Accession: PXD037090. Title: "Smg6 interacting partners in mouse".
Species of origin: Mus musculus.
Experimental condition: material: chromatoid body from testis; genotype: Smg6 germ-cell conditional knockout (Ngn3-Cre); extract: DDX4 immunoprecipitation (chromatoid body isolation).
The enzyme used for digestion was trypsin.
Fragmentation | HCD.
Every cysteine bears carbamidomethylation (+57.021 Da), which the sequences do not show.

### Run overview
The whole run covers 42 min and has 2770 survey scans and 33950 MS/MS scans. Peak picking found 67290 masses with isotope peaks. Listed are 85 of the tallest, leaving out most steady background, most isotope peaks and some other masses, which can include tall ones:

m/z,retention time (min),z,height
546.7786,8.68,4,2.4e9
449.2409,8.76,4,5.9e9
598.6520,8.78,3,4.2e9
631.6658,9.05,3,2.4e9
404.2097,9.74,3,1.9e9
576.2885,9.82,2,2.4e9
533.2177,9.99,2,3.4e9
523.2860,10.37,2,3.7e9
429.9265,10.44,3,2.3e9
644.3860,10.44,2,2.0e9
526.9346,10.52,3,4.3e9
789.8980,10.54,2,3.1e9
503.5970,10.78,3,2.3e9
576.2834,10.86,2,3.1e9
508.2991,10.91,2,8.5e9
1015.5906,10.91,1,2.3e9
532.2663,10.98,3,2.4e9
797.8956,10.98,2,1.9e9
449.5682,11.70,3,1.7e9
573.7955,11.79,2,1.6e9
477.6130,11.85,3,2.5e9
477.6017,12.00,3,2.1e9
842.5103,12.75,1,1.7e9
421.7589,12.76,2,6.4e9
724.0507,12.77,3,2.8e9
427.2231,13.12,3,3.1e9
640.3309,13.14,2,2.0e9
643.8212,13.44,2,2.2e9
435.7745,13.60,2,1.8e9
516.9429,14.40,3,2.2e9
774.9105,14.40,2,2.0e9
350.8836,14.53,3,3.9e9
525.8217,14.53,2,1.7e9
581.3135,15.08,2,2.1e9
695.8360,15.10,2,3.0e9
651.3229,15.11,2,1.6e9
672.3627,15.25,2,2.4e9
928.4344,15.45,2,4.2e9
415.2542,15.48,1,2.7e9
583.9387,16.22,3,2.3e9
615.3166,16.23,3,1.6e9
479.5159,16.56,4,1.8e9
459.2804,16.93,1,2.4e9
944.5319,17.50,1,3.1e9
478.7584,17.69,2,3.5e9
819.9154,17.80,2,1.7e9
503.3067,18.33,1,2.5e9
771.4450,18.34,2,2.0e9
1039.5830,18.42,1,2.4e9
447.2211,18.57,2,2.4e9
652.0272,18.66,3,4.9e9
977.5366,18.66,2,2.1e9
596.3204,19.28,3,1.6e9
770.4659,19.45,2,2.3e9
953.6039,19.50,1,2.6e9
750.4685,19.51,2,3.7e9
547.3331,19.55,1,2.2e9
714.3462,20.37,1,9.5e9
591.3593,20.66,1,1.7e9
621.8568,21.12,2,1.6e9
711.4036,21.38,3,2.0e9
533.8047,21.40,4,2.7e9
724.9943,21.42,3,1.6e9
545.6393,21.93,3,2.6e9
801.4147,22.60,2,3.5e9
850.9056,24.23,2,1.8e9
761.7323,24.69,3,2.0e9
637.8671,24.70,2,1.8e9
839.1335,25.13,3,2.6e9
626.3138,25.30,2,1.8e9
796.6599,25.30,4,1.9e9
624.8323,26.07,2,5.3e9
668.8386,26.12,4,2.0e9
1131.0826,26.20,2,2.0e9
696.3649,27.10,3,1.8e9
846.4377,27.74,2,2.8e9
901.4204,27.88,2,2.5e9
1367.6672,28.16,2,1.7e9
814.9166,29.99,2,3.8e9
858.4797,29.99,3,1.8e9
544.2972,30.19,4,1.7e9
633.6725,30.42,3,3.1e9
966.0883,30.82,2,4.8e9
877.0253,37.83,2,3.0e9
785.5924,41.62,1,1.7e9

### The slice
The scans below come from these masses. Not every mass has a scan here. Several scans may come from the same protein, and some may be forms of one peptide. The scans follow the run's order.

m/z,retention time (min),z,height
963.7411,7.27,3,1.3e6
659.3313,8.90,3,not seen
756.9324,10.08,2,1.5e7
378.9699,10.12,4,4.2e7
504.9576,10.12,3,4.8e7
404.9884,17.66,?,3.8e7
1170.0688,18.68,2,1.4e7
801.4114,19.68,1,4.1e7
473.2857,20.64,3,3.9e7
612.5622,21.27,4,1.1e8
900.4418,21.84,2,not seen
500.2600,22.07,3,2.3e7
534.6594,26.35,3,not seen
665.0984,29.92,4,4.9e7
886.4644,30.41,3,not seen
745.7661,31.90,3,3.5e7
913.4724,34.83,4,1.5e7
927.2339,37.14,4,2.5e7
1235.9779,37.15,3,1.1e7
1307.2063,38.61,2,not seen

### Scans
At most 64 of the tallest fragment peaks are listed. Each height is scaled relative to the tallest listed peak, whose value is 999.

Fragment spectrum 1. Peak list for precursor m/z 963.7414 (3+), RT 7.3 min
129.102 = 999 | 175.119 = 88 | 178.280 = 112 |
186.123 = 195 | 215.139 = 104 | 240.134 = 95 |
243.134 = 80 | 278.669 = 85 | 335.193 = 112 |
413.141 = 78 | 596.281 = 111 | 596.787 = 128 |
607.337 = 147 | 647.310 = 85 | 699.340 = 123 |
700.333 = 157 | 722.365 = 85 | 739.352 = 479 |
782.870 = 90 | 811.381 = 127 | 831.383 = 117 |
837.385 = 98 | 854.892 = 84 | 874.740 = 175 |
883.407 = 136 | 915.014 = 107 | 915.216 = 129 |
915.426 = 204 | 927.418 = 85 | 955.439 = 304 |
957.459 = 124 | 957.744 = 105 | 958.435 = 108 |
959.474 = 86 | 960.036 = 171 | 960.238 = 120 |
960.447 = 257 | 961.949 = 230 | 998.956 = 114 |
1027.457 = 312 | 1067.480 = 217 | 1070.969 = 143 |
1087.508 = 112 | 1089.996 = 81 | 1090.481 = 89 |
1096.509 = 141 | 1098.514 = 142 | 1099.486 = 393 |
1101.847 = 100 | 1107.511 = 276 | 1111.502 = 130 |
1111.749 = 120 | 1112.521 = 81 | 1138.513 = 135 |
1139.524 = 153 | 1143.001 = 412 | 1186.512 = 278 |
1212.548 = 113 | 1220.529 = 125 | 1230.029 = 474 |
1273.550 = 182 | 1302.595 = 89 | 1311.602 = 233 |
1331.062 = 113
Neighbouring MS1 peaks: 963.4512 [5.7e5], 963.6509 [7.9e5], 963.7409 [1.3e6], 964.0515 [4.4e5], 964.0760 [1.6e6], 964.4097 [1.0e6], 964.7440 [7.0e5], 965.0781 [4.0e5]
Peak annotations: y_16++ at 739.352 | y_29++ at 1230.029 | y_27++ at 1143.001 | y_26++ at 1099.486 | y_24++ at 1027.457 | y_22++ at 955.439 | y_28++ at 1186.512 | y_30++ at 1273.550 | y_25++ at 1070.969 | y_20++ at 883.407 | y_13++ at 596.787 | y_18++ at 811.381 | y_23++ at 998.956 | y_31++ at 1331.062 | prec-H2O+++ at 957.744 | y_17++ at 782.870 | y_26-H2O++ at 1090.481 | y_1+ at 175.119 | y_14++ at 647.310 | y_5++ at 278.669 | y_19++ at 854.892 | b_6-H2O+ at 413.141
Possible identities:
  GGGGN(+0.98)SSSSGSGSGSGSGSPSTGSSGSSSSPGARR 0.95

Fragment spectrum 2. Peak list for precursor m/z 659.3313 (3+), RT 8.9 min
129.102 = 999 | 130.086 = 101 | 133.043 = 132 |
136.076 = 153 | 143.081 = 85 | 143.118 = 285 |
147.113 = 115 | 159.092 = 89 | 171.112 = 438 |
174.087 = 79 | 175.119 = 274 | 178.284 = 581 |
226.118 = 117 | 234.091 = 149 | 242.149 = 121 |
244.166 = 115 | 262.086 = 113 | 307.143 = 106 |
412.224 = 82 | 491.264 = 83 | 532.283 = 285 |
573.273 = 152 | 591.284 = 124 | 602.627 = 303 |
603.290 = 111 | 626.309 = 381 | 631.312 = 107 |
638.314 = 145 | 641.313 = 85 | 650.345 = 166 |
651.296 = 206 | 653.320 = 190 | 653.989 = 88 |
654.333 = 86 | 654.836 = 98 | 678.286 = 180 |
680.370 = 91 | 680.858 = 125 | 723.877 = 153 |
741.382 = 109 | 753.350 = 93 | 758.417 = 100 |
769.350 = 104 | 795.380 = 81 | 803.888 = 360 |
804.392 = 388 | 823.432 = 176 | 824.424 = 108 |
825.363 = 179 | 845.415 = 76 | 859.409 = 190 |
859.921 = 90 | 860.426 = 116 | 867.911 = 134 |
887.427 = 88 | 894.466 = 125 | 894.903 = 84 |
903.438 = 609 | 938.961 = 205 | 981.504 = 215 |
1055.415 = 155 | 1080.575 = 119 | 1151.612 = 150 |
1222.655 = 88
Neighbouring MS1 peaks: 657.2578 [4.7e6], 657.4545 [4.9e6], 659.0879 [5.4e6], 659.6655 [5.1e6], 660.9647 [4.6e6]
Peak annotations: y_16++ at 903.438 | b_2+ at 171.112 | y_14++ iso1 at 804.392 | y_17+++ at 626.309 | y_14++ at 803.888 | y_16+++ at 602.627 | y_4+ at 532.283 | a_2+ at 143.118 | y_1+ at 175.119 | y_8+ at 981.504 | y_17++ at 938.961 | prec-H2O+++ at 653.320 | y_15-NH3++ at 859.409 | b_8+ at 825.363 | y_6+ at 823.432 | Imm-Y at 136.076 | y_13++ at 723.877 | y_10+ at 1151.612 | y_15++ at 867.911 | Imm-C(cam) at 133.043 | y_7+ at 894.466 | b_3+ at 242.149 | y_9+ at 1080.575 | y_12++ at 680.370 | y_11+ at 1222.655 | internal AA at 143.081 | y_8++ at 491.264 | y_6++ at 412.224 | y_14-NH3++ at 795.380
Possible identities:
  VAAQCSHAAVSAYKQTQR 0.99

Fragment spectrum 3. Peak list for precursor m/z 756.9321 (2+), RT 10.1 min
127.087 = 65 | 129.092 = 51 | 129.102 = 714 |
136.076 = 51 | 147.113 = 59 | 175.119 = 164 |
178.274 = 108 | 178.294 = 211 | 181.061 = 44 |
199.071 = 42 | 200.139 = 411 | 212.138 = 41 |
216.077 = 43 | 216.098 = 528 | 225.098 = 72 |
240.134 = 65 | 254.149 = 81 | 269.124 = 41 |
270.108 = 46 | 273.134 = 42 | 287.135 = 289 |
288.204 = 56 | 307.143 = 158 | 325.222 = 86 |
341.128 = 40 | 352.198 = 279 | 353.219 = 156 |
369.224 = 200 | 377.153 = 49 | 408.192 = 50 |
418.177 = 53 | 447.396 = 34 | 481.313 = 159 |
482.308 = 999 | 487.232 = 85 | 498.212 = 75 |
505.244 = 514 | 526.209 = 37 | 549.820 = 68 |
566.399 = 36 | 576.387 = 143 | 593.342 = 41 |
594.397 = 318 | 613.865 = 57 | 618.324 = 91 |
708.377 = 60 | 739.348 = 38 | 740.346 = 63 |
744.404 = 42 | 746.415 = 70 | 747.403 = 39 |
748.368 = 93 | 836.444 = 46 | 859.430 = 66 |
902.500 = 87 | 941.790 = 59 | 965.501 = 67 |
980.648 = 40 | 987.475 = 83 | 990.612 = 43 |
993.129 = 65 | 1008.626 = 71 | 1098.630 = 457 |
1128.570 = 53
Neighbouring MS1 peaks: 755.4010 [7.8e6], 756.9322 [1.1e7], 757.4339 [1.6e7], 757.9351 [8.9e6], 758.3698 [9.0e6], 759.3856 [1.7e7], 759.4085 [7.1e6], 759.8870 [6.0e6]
Peak annotations: y_1-H2O+ at 129.102 | b_2+ at 216.098 | y_4+ at 505.244 | y_10+ at 1098.630 | internal PVGVKI at 594.397 | b_3+ at 287.135 | internal PVGVK at 481.313 | y_2+ at 307.143 | internal PVGV at 353.219 | y_5+ at 618.324 | y_8+ at 902.500 | internal KPV at 325.222 | y_4-H2O+ at 487.232 | internal PVG at 254.149 | b_10+ at 1008.626 | y_6+ at 746.415 | y_10++ at 549.820 | y_1+ at 147.113 | y_11++ at 613.865 | y_3+ at 408.192 | b_3-NH3+ at 270.108 | b_10-H2O+ at 990.612 | b_2-NH3+ at 199.071 | b_3-H2O+ at 269.124 | b_6-H2O+ at 593.342
Possible identities:
  SQAKPVGVKIPTCK 0.99

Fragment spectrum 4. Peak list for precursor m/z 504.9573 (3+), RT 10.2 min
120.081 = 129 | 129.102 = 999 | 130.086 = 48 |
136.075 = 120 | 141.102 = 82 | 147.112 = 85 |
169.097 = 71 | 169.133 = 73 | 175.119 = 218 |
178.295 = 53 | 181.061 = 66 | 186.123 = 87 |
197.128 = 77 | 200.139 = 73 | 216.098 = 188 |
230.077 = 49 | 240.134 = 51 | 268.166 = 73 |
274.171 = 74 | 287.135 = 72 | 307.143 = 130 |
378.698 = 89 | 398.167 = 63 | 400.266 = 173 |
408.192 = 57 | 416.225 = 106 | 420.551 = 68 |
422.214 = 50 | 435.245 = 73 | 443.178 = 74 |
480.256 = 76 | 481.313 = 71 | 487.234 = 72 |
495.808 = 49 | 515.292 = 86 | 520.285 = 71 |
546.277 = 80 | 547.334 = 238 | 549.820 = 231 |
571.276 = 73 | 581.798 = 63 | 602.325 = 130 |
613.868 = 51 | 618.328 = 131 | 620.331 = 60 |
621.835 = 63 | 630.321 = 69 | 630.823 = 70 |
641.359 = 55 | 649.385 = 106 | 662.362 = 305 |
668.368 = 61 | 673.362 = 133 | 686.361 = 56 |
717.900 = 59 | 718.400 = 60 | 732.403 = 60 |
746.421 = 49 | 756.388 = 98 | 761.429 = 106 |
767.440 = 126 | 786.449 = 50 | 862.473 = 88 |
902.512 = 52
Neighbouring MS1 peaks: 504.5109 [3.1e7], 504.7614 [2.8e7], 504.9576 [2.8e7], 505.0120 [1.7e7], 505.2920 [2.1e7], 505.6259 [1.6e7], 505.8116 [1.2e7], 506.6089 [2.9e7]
Same neutral mass as scan 3, at another charge and at about the same time. Recurring here: scan 3's y_1+, y_2+, y_3+, y_5+, y_6+, y_8+, y_10++ and y_11++.
Peak annotations: y_1-H2O+ at 129.102 | y_10++ at 549.820 | b_2+ at 216.098 | y_5+ at 618.328 | y_2+ at 307.143 | b_8+ at 767.440 | y_12++ at 649.385 | y_1+ at 147.112 | b_3+ at 287.135 | y_4-H2O+ at 487.234 | internal PVGVK at 481.313 | b_7+ at 668.368 | y_3+ at 408.192 | y_8+ at 902.512 | y_11++ at 613.868 | y_6+ at 746.421 | b_10-H2O++ at 495.808 | y_1-NH3+ at 130.086
Possible identities:
  SQAKPVGVKIPTCK 0.99
Likely co-fragmented peptide: GKKPTEDPANDTVDFPKR [z=4] - y_1+ at 175.119 | b_2+ at 186.123 | y_3+ at 400.266 | y_4+ at 547.334 | b_6+ at 641.359 | y_5+ at 662.362 | b_7+ at 756.388 | y_6+ at 761.429 | y_7+ at 862.473

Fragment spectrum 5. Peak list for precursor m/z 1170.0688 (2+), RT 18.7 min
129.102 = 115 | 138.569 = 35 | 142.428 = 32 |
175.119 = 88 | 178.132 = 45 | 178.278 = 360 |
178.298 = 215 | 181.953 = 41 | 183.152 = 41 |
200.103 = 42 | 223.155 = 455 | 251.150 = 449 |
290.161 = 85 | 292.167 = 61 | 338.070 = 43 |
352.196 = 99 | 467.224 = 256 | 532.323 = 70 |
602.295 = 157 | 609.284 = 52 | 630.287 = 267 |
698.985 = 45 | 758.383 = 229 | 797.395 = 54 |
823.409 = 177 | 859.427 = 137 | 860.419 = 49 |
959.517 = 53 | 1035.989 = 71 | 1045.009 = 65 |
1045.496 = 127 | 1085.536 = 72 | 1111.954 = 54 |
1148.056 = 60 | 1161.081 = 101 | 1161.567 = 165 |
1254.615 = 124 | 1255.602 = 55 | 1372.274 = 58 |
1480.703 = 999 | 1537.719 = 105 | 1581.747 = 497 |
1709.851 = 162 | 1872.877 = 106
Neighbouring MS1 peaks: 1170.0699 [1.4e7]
Peak annotations: y_13+ at 1480.703 | y_14+ at 1581.747 | a_2+ at 223.155 | b_2+ at 251.150 | b_5+ at 630.287 | b_4+ at 467.224 | b_6+ at 758.383 | prec-NH3++ at 1161.567 | y_15+ at 1709.851 | a_5+ at 602.295 | b_7+ at 859.427 | y_11+ at 1254.615 | b_3+ at 352.196 | y_1+ at 175.119 | y_18-H2O++ at 1035.989 | y_4+ at 532.323 | internal YK at 292.167 | b_11-H2O+ at 1255.602
Possible identities:
  HITDYKTPESTCSLSSPFLR 0.90

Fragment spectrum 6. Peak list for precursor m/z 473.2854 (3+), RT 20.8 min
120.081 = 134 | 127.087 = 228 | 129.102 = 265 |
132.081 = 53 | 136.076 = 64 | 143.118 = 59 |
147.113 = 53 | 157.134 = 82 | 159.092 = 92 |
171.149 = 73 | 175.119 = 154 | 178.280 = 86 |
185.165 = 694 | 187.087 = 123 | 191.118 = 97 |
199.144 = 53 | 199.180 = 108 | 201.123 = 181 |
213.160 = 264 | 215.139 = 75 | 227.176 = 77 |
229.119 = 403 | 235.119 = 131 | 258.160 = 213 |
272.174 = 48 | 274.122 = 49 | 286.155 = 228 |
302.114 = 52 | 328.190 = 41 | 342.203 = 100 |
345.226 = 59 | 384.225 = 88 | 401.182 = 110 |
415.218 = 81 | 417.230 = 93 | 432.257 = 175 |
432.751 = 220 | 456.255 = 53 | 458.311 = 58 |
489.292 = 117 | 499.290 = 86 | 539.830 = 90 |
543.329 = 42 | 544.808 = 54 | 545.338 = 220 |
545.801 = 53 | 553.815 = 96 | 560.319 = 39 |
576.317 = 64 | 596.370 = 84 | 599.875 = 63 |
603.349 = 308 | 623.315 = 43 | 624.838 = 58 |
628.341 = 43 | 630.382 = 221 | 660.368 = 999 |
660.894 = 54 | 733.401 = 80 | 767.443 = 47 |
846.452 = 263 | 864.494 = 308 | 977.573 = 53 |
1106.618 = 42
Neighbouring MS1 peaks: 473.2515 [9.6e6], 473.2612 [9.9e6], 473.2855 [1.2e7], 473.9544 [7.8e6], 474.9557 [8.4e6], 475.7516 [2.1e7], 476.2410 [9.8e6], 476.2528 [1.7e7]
Peak annotations: a_2+ at 185.165 | y_8+ at 864.494 | y_11++ at 603.349 | b_2+ at 213.160 | y_6+ at 630.382 | y_8++ at 432.751 | y_5-H2O++ at 258.160 | y_9++ at 489.292 | internal VEL at 342.203 | y_10++ at 553.815 | y_4-NH3+ at 417.230 | y_7++ at 384.225 | internal PVSSK at 499.290 | y_10-H2O++ at 544.808 | y_9+ at 977.573 | y_7+ at 767.443 | y_10+ at 1106.618 | internal VVE at 328.190
Possible identities:
  LVVELPHPVSSKL 0.99

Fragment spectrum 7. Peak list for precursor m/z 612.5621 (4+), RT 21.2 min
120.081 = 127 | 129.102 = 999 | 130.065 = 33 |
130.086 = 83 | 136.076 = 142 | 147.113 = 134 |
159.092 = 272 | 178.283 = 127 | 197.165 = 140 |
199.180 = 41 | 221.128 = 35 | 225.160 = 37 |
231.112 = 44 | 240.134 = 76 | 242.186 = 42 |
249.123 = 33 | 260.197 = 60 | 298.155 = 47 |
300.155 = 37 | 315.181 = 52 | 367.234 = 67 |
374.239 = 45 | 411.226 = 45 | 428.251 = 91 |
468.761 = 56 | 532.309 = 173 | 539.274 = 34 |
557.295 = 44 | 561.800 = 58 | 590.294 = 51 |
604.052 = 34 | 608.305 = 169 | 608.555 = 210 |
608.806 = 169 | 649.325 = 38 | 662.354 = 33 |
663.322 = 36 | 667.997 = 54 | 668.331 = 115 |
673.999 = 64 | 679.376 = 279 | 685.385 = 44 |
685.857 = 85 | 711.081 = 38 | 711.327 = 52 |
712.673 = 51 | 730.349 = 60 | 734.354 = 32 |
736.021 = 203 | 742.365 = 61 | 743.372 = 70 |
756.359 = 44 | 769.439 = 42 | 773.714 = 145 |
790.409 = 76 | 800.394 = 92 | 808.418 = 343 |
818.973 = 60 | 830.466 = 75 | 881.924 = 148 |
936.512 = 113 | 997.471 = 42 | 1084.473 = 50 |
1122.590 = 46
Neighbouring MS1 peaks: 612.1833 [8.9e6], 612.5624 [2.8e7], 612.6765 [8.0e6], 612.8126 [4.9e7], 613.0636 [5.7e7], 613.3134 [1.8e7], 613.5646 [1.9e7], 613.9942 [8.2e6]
Peak annotations: none made
Possible identities: unidentified

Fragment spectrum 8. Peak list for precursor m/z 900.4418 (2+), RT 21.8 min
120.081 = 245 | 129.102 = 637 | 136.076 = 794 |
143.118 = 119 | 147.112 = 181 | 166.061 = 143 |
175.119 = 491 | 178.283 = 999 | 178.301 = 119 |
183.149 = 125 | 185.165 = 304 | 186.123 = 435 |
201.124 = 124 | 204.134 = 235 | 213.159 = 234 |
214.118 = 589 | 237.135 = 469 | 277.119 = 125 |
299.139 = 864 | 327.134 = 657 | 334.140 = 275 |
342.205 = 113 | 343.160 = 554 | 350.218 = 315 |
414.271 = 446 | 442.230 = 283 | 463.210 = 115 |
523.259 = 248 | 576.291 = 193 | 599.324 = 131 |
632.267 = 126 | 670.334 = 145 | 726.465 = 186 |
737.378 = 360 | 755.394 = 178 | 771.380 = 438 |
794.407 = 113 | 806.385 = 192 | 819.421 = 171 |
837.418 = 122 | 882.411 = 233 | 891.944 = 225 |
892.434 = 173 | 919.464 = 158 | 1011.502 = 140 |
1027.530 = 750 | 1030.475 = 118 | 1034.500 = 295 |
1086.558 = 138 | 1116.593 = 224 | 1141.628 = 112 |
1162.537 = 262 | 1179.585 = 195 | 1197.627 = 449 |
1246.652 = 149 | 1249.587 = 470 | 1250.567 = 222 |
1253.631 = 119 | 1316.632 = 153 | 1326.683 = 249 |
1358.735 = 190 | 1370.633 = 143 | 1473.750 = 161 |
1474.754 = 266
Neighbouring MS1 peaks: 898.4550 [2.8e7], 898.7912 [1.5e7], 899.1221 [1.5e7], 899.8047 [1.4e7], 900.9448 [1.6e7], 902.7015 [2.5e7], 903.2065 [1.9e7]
Peak annotations: a_2+ at 299.139 | Imm-Y at 136.076 | y_9+ at 1027.530 | b_2+ at 327.134 | y_1+ at 175.119 | y_11+ at 1197.627 | y_7+ at 771.380 | y_13++ at 737.378 | internal FEG at 334.140 | y_13+ iso1 at 1474.754 | y_12+ at 1326.683 | y_5+ at 523.259 | Imm-F at 120.081 | y_8-NH3+ at 882.411 | y_13+ at 1473.750 | b_11-H2O+ at 1316.632 | y_6+ at 670.334 | b_8-H2O+ at 1011.502 | y_11++ at 599.324
Possible identities:
  YYFEGIKQTFGYGAR 0.99

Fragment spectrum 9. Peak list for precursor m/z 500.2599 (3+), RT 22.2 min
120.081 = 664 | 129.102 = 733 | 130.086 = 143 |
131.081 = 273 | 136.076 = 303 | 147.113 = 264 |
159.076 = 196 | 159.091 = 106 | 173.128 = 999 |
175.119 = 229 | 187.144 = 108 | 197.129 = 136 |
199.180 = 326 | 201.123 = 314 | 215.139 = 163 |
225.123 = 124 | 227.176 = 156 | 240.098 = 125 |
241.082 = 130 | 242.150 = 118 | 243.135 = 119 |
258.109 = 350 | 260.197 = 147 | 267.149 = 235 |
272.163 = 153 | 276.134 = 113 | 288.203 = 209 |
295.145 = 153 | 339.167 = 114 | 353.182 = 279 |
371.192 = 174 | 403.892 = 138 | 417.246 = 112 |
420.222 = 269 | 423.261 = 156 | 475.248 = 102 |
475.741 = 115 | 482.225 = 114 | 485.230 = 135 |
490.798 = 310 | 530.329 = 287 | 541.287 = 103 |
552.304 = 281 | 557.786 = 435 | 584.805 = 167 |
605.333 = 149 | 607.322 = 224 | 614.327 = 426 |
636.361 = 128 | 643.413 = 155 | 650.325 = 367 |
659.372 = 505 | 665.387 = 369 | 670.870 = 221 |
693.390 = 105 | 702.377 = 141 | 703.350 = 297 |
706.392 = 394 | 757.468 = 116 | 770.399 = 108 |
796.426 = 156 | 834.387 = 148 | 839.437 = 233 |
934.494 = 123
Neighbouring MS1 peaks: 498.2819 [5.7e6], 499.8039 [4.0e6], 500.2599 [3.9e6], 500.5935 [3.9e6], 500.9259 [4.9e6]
Peak annotations: y_1-H2O+ at 129.102 | y_5+ at 665.387 | Imm-Y at 136.076 | b_7+ at 703.350 | y_4+ at 552.304 | y_1+ at 147.113 | y_6+ at 796.426 | y_3+ at 423.261 | b_8+ at 834.387 | y_2+ at 260.197 | y_1-NH3+ at 130.086
Possible identities:
  GMLKDSAMLEYLK 0.99

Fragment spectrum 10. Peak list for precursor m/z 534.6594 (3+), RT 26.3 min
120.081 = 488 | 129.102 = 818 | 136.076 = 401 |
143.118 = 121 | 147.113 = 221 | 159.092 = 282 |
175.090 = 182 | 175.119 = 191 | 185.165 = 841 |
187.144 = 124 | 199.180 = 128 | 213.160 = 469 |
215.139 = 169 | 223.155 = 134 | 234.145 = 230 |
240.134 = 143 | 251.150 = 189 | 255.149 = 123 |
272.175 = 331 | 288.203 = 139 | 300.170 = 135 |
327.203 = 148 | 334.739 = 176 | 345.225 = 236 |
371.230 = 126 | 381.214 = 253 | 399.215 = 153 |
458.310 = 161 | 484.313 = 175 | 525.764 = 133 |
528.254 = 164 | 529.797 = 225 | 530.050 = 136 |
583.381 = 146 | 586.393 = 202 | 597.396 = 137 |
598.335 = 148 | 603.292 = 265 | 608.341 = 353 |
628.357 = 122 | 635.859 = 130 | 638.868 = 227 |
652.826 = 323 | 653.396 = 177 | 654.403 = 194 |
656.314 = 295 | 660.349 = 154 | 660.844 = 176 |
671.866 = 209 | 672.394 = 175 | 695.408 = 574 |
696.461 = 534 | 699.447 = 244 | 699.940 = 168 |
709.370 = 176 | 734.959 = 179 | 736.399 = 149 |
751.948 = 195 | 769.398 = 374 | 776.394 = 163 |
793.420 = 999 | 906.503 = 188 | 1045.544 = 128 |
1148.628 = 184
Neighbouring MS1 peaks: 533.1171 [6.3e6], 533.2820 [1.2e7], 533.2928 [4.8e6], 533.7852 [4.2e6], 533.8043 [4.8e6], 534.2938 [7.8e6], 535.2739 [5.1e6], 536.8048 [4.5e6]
Peak annotations: y_7+ at 793.420 | a_2+ at 185.165 | y_1-H2O+ at 129.102 | y_12++ at 695.408 | b_6+ at 696.461 | Imm-F at 120.081 | b_2+ at 213.160 | y_5+ at 608.341 | y_3+ at 381.214 | y_2+ at 234.145 | y_11++ at 638.868 | y_1+ at 147.113 | y_13++ at 751.948 | y_8+ at 906.503 | y_10+ at 1148.628 | internal LLKE at 484.313 | y_7-NH3+ at 776.394 | y_6+ at 736.399 | b_5+ at 583.381 | internal LKE at 371.230
Possible identities:
  VLLKEILGQNLFSK 0.99

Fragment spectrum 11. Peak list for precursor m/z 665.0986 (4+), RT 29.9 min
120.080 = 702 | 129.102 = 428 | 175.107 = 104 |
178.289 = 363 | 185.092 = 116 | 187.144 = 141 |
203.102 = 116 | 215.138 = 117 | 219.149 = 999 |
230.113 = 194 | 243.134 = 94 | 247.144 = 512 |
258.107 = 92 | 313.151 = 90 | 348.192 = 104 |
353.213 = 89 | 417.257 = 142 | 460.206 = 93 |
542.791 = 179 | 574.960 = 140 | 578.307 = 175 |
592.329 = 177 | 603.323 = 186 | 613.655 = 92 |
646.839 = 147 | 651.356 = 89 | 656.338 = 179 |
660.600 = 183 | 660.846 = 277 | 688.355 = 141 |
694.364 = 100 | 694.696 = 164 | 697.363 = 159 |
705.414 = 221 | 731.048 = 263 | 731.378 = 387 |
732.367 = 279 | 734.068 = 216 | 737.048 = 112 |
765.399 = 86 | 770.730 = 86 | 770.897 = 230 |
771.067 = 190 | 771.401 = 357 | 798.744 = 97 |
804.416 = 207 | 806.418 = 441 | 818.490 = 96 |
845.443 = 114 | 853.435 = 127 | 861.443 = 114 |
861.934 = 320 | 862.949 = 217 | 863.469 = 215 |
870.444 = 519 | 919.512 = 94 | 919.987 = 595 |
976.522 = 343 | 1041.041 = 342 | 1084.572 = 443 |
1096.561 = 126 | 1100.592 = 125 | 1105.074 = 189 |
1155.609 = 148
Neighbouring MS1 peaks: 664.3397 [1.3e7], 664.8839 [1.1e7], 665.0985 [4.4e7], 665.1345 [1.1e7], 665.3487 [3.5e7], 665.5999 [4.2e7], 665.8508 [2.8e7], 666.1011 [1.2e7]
Peak annotations: a_2+ at 219.149 | Imm-F at 120.080 | y_18++ at 919.987 | y_17++ at 870.444 | b_2+ at 247.144 | y_11+ at 1084.572 | y_16++ at 806.418 | y_1-H2O+ at 129.102 | y_22+++ iso2 at 771.401 | y_19++ at 976.522 | y_20++ at 1041.041 | y_17-NH3++ at 861.934 | y_7+ at 732.367 | prec-NH3++++ at 660.846 | y_15++ at 770.897 | y_23+++ at 804.416 | internal TQ at 230.113 | y_22+++ iso1 at 771.067 | y_21++ at 1105.074 | y_6+ at 603.323 | prec-H2O++++ at 660.600 | y_11++ at 542.791 | y_12++ at 578.307 | y_20+++ iso1 at 694.696 | y_14++ at 697.363 | y_12+ at 1155.609 | y_13++ at 646.839 | y_4+ at 417.257 | y_14-H2O++ at 688.355 | y_24+++ at 853.435 | y_21-NH3++ at 1096.561 | internal EL-CO at 215.138 | internal TT-H2O at 185.092 | internal TT at 203.102 | y_17-H2O++ at 861.443 | y_8+ at 845.443 | y_21+++ at 737.048 | internal TT-CO at 175.107 | b_3+ at 348.192 | y_20+++ at 694.364 | internal EL at 243.134 | internal TTQE at 460.206 | internal QE at 258.107 | y_18+++ at 613.655 | y_19+++ at 651.356 | y_22+++ at 770.730
Possible identities:
  VFTTQELVQAFTHAPAALEADRGGK 0.99

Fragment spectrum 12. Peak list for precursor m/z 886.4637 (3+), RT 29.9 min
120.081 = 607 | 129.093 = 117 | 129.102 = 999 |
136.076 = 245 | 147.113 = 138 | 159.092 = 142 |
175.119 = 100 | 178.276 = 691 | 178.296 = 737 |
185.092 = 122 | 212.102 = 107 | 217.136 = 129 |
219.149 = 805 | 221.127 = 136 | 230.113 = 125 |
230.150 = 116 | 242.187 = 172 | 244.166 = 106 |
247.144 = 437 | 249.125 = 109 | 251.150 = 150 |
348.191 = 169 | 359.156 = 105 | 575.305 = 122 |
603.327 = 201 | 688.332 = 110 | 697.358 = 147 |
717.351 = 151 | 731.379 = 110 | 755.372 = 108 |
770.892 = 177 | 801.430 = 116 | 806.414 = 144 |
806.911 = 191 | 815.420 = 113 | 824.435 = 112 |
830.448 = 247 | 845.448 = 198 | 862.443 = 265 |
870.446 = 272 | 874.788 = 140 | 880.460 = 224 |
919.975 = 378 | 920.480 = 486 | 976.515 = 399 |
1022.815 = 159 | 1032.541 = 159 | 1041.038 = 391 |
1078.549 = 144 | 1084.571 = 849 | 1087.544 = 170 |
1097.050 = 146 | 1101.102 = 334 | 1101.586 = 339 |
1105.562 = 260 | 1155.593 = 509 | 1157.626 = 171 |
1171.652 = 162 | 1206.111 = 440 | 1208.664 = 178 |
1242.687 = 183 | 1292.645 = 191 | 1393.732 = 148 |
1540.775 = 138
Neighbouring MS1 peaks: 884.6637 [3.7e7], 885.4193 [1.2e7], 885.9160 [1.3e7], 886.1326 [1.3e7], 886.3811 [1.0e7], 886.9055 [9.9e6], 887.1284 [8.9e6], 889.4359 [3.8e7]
The same neutral mass as scan 11, in a different charge state and at about the same time. Shared peaks include that scan's y_12+, y_14++, y_15++, y_16++, y_17++, y_18++, y_19++ and y_20++.
Peak annotations: y_1-H2O+ at 129.102 | y_11+ at 1084.571 | a_2+ at 219.149 | Imm-F at 120.081 | y_12+ at 1155.593 | y_18++ iso1 at 920.480 | y_23++ at 1206.111 | b_2+ at 247.144 | y_19++ at 976.515 | y_20++ at 1041.038 | y_18++ at 919.975 | y_17++ at 870.446 | b_16-H2O++ at 862.443 | prec-H2O+++ at 880.460 | y_6+ at 603.327 | y_8+ at 845.448 | y_13+ at 1292.645 | y_16++ iso1 at 806.911 | y_15++ at 770.892 | b_3+ at 348.191 | y_20-NH3++ at 1032.541 | y_14+ at 1393.732 | y_14++ at 697.358 | y_16++ at 806.414 | y_15+ at 1540.775 | y_1+ at 147.113 | internal TQ at 230.113 | b_6-H2O+ at 688.332 | internal TQ-H2O at 212.102 | internal TQE at 359.156
Possible identities:
  VFTTQELVQAFTHAPAALEADRGGK 0.99

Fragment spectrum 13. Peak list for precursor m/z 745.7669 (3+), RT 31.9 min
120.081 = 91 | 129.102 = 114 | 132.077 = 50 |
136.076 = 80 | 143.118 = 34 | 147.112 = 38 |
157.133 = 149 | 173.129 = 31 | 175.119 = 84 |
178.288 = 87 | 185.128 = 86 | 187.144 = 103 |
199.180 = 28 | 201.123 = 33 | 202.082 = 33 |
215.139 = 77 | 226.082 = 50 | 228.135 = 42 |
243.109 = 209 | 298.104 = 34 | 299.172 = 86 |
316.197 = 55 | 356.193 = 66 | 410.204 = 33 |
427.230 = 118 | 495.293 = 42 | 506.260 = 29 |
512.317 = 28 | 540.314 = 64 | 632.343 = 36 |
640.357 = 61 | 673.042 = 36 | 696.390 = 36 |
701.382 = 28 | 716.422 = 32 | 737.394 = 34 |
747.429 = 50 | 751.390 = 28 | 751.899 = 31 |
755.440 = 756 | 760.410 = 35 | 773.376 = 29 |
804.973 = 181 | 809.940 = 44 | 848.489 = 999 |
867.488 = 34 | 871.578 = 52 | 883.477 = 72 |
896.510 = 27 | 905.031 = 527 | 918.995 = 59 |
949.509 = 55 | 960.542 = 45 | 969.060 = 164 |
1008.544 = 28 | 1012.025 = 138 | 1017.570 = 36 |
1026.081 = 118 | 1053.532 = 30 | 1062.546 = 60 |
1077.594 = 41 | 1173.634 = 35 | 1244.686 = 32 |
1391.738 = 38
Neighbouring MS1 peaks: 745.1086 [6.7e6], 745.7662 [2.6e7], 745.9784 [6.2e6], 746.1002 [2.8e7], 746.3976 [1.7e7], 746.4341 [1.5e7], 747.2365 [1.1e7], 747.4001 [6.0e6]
Peak annotations: y_15++ at 848.489 | y_13++ at 755.440 | y_16++ at 905.031 | internal NQ at 243.109 | y_14++ at 804.973 | y_17++ at 969.060 | a_2+ at 157.133 | b_4+ at 427.230 | y_18++ at 1026.081 | b_2+ at 185.128 | b_3+ at 299.172 | y_1+ at 175.119 | internal LNQ at 356.193 | b_5+ at 540.314 | y_17-NH3++ at 960.542 | internal LN at 228.135 | y_18-NH3++ at 1017.570 | b_4-NH3+ at 410.204 | internal LS at 201.123 | y_6+ at 716.422 | internal LS-CO at 173.129 | a_5+ at 512.317 | y_16-NH3++ at 896.510
Possible identities:
  ALNQLSVPLGQLREEVLSLR 0.90

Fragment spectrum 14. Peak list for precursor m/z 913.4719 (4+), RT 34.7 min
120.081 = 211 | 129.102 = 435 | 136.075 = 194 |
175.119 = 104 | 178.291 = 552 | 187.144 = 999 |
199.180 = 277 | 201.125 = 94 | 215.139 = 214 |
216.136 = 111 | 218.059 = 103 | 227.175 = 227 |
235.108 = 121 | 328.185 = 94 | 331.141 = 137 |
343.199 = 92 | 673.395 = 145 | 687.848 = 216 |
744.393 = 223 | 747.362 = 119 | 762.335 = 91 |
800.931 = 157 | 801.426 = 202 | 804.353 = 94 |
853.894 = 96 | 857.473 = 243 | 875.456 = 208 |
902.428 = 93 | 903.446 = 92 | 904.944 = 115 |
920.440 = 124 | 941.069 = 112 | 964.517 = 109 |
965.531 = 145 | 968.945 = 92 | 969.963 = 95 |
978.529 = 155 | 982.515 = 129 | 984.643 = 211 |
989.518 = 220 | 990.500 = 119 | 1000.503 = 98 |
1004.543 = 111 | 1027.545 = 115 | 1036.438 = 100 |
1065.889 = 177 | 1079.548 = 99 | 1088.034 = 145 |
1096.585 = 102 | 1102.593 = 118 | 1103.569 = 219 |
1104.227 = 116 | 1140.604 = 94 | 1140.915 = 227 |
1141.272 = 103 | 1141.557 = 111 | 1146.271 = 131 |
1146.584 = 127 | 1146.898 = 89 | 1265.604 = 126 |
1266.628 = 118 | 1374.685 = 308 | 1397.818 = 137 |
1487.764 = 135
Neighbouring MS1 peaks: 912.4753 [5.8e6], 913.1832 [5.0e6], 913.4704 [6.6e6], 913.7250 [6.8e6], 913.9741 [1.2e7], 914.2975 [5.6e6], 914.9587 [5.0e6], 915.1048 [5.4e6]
Peak annotations: a_2+ at 187.144 | y_13+ at 1374.685 | internal LL-CO at 199.180 | y_16++ at 857.473 | internal LL at 227.175 | y_14++ at 744.393 | y_9+ at 989.518 | y_30+++ at 1103.569 | y_13++ at 687.848 | b_2+ at 215.139 | Imm-F at 120.081 | y_8+ at 875.456 | y_15++ iso1 at 801.426 | y_15++ at 800.931 | y_27+++ at 978.529 | y_6+ at 673.395 | y_14+ at 1487.764 | y_31+++ at 1146.271 | b_11-NH3+ at 1265.604 | y_10+ at 1102.593 | b_23-NH3++ at 1266.628 | y_28+++ at 1027.545 | y_18++ at 964.517 | y_1+ at 175.119 | b_15-NH3++ at 853.894 | internal IDV at 328.185 | b_3+ at 343.199
Possible identities:
  TIQNNFFDSSKQEAIDVLLLGNTLNSDLADKAR 0.90

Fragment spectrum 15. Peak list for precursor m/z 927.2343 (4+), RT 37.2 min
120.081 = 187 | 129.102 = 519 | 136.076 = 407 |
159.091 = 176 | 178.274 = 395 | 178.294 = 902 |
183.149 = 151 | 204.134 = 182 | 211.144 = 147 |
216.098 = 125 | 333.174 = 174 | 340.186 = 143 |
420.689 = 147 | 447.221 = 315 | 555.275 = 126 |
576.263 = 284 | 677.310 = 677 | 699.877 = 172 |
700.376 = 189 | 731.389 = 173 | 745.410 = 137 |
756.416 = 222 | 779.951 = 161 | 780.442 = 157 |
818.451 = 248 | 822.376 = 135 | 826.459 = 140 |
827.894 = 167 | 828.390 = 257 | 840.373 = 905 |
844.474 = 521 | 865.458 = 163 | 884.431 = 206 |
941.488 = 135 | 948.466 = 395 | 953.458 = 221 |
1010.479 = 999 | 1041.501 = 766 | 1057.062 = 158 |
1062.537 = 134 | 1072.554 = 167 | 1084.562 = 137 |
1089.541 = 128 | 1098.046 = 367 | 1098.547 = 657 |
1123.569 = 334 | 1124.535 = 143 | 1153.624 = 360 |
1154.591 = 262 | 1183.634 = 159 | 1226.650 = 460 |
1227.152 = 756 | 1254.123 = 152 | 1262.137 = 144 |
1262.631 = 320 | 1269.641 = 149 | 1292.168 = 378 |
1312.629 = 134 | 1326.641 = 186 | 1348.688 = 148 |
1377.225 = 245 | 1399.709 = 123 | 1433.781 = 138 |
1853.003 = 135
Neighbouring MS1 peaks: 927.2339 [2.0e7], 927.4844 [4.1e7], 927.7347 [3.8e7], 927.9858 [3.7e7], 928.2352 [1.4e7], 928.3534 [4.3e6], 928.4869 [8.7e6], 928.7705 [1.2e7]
Peak annotations: y_9+ at 1010.479 | y_7+ at 840.373 | y_17++ at 1041.501 | b_21++ iso1 at 1227.152 | y_6+ at 677.310 | y_18++ iso1 at 1098.547 | b_8+ at 844.474 | y_1-H2O+ at 129.102 | b_21++ at 1226.650 | Imm-Y at 136.076 | y_16++ at 948.466 | b_22++ at 1292.168 | y_18++ at 1098.046 | b_20-NH3++ at 1153.624 | y_10+ at 1123.569 | y_21++ iso1 at 1262.631 | y_4+ at 447.221 | y_5+ at 576.263 | y_19++ at 1154.591 | y_14++ iso1 at 828.390 | b_24++ at 1377.225 | b_14++ at 756.416 | y_8+ at 953.458 | y_15++ at 884.431 | b_13++ iso1 at 700.376 | y_22++ at 1326.641 | y_2+ at 204.134 | Imm-W at 159.091 | y_3+ at 333.174 | b_7+ at 731.389 | b_13++ at 699.877 | y_14++ at 827.894 | b_11+ at 1183.634 | b_2-NH3+ at 211.144 | y_7++ at 420.689 | y_21++ at 1262.137 | internal PIE at 340.186 | b_8-H2O+ at 826.459 | b_25++ at 1433.781 | y_7-H2O+ at 822.376 | y_18-NH3++ at 1089.541 | internal PIESQ at 555.275 | internal SQ at 216.098
Possible identities:
  VKTSTVDLPIESQLLWQLDREMLGLYTENEGK 0.99

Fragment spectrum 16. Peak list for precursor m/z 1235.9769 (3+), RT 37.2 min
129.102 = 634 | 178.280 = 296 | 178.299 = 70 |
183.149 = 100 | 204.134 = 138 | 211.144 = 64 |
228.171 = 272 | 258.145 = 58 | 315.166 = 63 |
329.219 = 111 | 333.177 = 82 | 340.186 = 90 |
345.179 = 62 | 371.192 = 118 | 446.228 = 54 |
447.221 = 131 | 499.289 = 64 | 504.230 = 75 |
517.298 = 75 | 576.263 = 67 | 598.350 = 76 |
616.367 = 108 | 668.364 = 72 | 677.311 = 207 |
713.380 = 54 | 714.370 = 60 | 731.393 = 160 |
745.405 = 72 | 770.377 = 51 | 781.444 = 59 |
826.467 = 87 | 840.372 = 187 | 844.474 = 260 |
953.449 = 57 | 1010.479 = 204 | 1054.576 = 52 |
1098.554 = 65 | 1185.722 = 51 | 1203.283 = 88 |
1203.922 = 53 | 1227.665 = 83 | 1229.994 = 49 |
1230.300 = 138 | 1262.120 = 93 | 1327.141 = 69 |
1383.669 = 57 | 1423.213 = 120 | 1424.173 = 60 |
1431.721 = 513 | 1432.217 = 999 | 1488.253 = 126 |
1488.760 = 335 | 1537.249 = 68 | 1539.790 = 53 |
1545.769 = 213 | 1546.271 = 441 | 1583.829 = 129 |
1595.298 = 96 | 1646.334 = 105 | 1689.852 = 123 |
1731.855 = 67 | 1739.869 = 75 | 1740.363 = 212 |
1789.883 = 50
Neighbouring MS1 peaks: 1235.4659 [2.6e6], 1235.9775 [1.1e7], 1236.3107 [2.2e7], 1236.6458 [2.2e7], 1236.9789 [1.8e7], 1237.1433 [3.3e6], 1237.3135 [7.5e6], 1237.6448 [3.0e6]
Same neutral mass as scan 15, in a different charge state and at about the same time. The peaks in common include that scan's y_3+, y_4+, y_5+, y_6+, y_7+, y_8+, y_9+ and y_21++.
Peak annotations: y_24++ iso1 at 1432.217 | y_1-H2O+ at 129.102 | y_24++ at 1431.721 | y_26++ iso1 at 1546.271 | y_25++ iso1 at 1488.760 | b_2+ at 228.171 | b_8+ at 844.474 | y_26++ at 1545.769 | y_30++ iso1 at 1740.363 | y_6+ at 677.311 | y_9+ at 1010.479 | y_7+ at 840.372 | b_7+ at 731.393 | y_2+ at 204.134 | prec-NH3+++ at 1230.300 | y_4+ at 447.221 | y_25++ at 1488.253 | y_24-NH3++ at 1423.213 | b_3+ at 329.219 | b_6+ at 616.367 | y_27++ at 1595.298 | y_21++ at 1262.120 | internal PIE at 340.186 | b_8-H2O+ at 826.467 | y_3+ at 333.177 | b_6-H2O+ at 598.350 | b_5+ at 517.298 | y_30++ at 1739.869 | internal PIESQL at 668.364 | y_26-NH3++ at 1537.249 | y_5+ at 576.263 | b_2-NH3+ at 211.144 | b_5-H2O+ at 499.289 | y_3-H2O+ at 315.166 | b_7-NH3+ at 714.370 | y_8+ at 953.449 | b_7-H2O+ at 713.380 | y_13++ at 770.377
Possible identities:
  VKTSTVDLPIESQLLWQLDREMLGLYTENEGK 0.99

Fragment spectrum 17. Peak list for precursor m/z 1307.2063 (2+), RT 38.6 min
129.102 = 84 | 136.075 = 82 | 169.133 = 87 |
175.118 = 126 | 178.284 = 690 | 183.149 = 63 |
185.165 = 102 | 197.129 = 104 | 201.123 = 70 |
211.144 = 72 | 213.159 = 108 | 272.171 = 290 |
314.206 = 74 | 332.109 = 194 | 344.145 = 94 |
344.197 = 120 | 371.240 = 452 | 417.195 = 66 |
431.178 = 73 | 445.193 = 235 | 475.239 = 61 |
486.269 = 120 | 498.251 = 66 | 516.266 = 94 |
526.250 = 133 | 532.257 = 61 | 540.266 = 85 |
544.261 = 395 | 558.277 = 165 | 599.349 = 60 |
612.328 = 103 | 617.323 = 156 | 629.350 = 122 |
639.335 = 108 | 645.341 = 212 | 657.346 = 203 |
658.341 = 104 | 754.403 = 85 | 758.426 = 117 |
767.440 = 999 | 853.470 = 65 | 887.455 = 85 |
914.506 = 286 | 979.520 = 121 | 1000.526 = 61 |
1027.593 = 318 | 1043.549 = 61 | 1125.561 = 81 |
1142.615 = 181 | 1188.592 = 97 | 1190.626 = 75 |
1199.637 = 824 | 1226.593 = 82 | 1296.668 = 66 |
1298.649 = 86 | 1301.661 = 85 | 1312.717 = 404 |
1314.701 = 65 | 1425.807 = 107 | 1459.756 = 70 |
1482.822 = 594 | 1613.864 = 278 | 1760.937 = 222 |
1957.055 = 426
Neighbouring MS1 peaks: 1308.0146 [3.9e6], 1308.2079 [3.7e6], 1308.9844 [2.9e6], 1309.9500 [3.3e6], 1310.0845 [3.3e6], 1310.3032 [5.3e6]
Peak annotations: y_7+ at 767.440 | y_11+ at 1199.637 | y_14+ at 1482.822 | y_3+ at 371.240 | y_18+ at 1957.055 | y_12+ at 1312.717 | b_5+ at 544.261 | y_9+ at 1027.593 | y_2+ at 272.171 | y_8+ at 914.506 | y_15+ at 1613.864 | internal TDDL at 445.193 | y_16+ at 1760.937 | internal PVFMGL at 645.341 | b_6+ at 657.346 | internal TDD at 332.109 | y_10+ at 1142.615 | b_5-H2O+ at 526.250 | y_1+ at 175.118 | a_6+ at 629.350 | y_4+ at 486.269 | internal PVF at 344.197 | b_2+ at 213.159 | b_6-H2O+ at 639.335 | y_13+ at 1425.807 | internal PV at 197.129 | a_2+ at 185.165 | b_11+ at 1188.592 | a_5+ at 516.266 | internal DDL at 344.145 | internal PV-CO at 169.133 | b_7+ at 754.403 | b_3+ at 314.206 | internal VTDD at 431.178 | internal LP at 211.144 | internal VT at 201.123 | b_8+ at 853.470 | internal LP-CO at 183.149 | internal PVFM at 475.239 | internal PVFMG at 532.257 | b_9+ at 1000.526 | y_5+ at 599.349
Possible identities:
  IVTDDLPVFMGLIGDLFPALDVPR 0.99

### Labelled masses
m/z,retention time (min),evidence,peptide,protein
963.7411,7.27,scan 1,GGGGN(+0.98)SSSSGSGSGSGSGSPSTGSSGSSSSPGARR,Asph
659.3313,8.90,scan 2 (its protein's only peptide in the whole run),VAAQCSHAAVSAYKQTQR,Ptrh2 (rests on one peptide)
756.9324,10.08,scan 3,SQAKPVGVKIPTCK,Ahsa1
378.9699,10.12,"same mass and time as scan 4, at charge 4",SQAKPVGVKIPTCK,Ahsa1
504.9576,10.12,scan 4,SQAKPVGVKIPTCK,Ahsa1
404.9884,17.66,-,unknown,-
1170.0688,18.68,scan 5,HITDYKTPESTCSLSSPFLR,Psmg1
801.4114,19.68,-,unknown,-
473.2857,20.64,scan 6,LVVELPHPVSSKL,Ptgr3
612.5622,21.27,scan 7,unknown,-
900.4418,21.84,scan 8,YYFEGIKQTFGYGAR,Ahsa1
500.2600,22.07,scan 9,GMLKDSAMLEYLK,Ezr
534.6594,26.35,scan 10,VLLKEILGQNLFSK,Htatip2
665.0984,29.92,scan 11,VFTTQELVQAFTHAPAALEADRGGK,Ahsa1
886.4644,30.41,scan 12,VFTTQELVQAFTHAPAALEADRGGK,Ahsa1
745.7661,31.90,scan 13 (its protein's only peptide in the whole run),ALNQLSVPLGQLREEVLSLR,Cog2 (rests on one peptide)
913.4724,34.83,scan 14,TIQNNFFDSSKQEAIDVLLLGNTLNSDLADKAR,Synj1
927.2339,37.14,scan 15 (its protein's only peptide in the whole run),VKTSTVDLPIESQLLWQLDREMLGLYTENEGK,Hspa4 (rests on one peptide)
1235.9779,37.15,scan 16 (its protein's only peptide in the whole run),VKTSTVDLPIESQLLWQLDREMLGLYTENEGK,Hspa4 (rests on one peptide)
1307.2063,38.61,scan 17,IVTDDLPVFMGLIGDLFPALDVPR,Dnah17

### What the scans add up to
- Scans 3, 4, 8, 11 and 12: 3 peptides of Activator of 90 kDa heat shock protein ATPase homolog 1 (Ahsa1, Q8BK64). These scans cover residues 195-208, 225-249 and 322-336 of its 338 residues.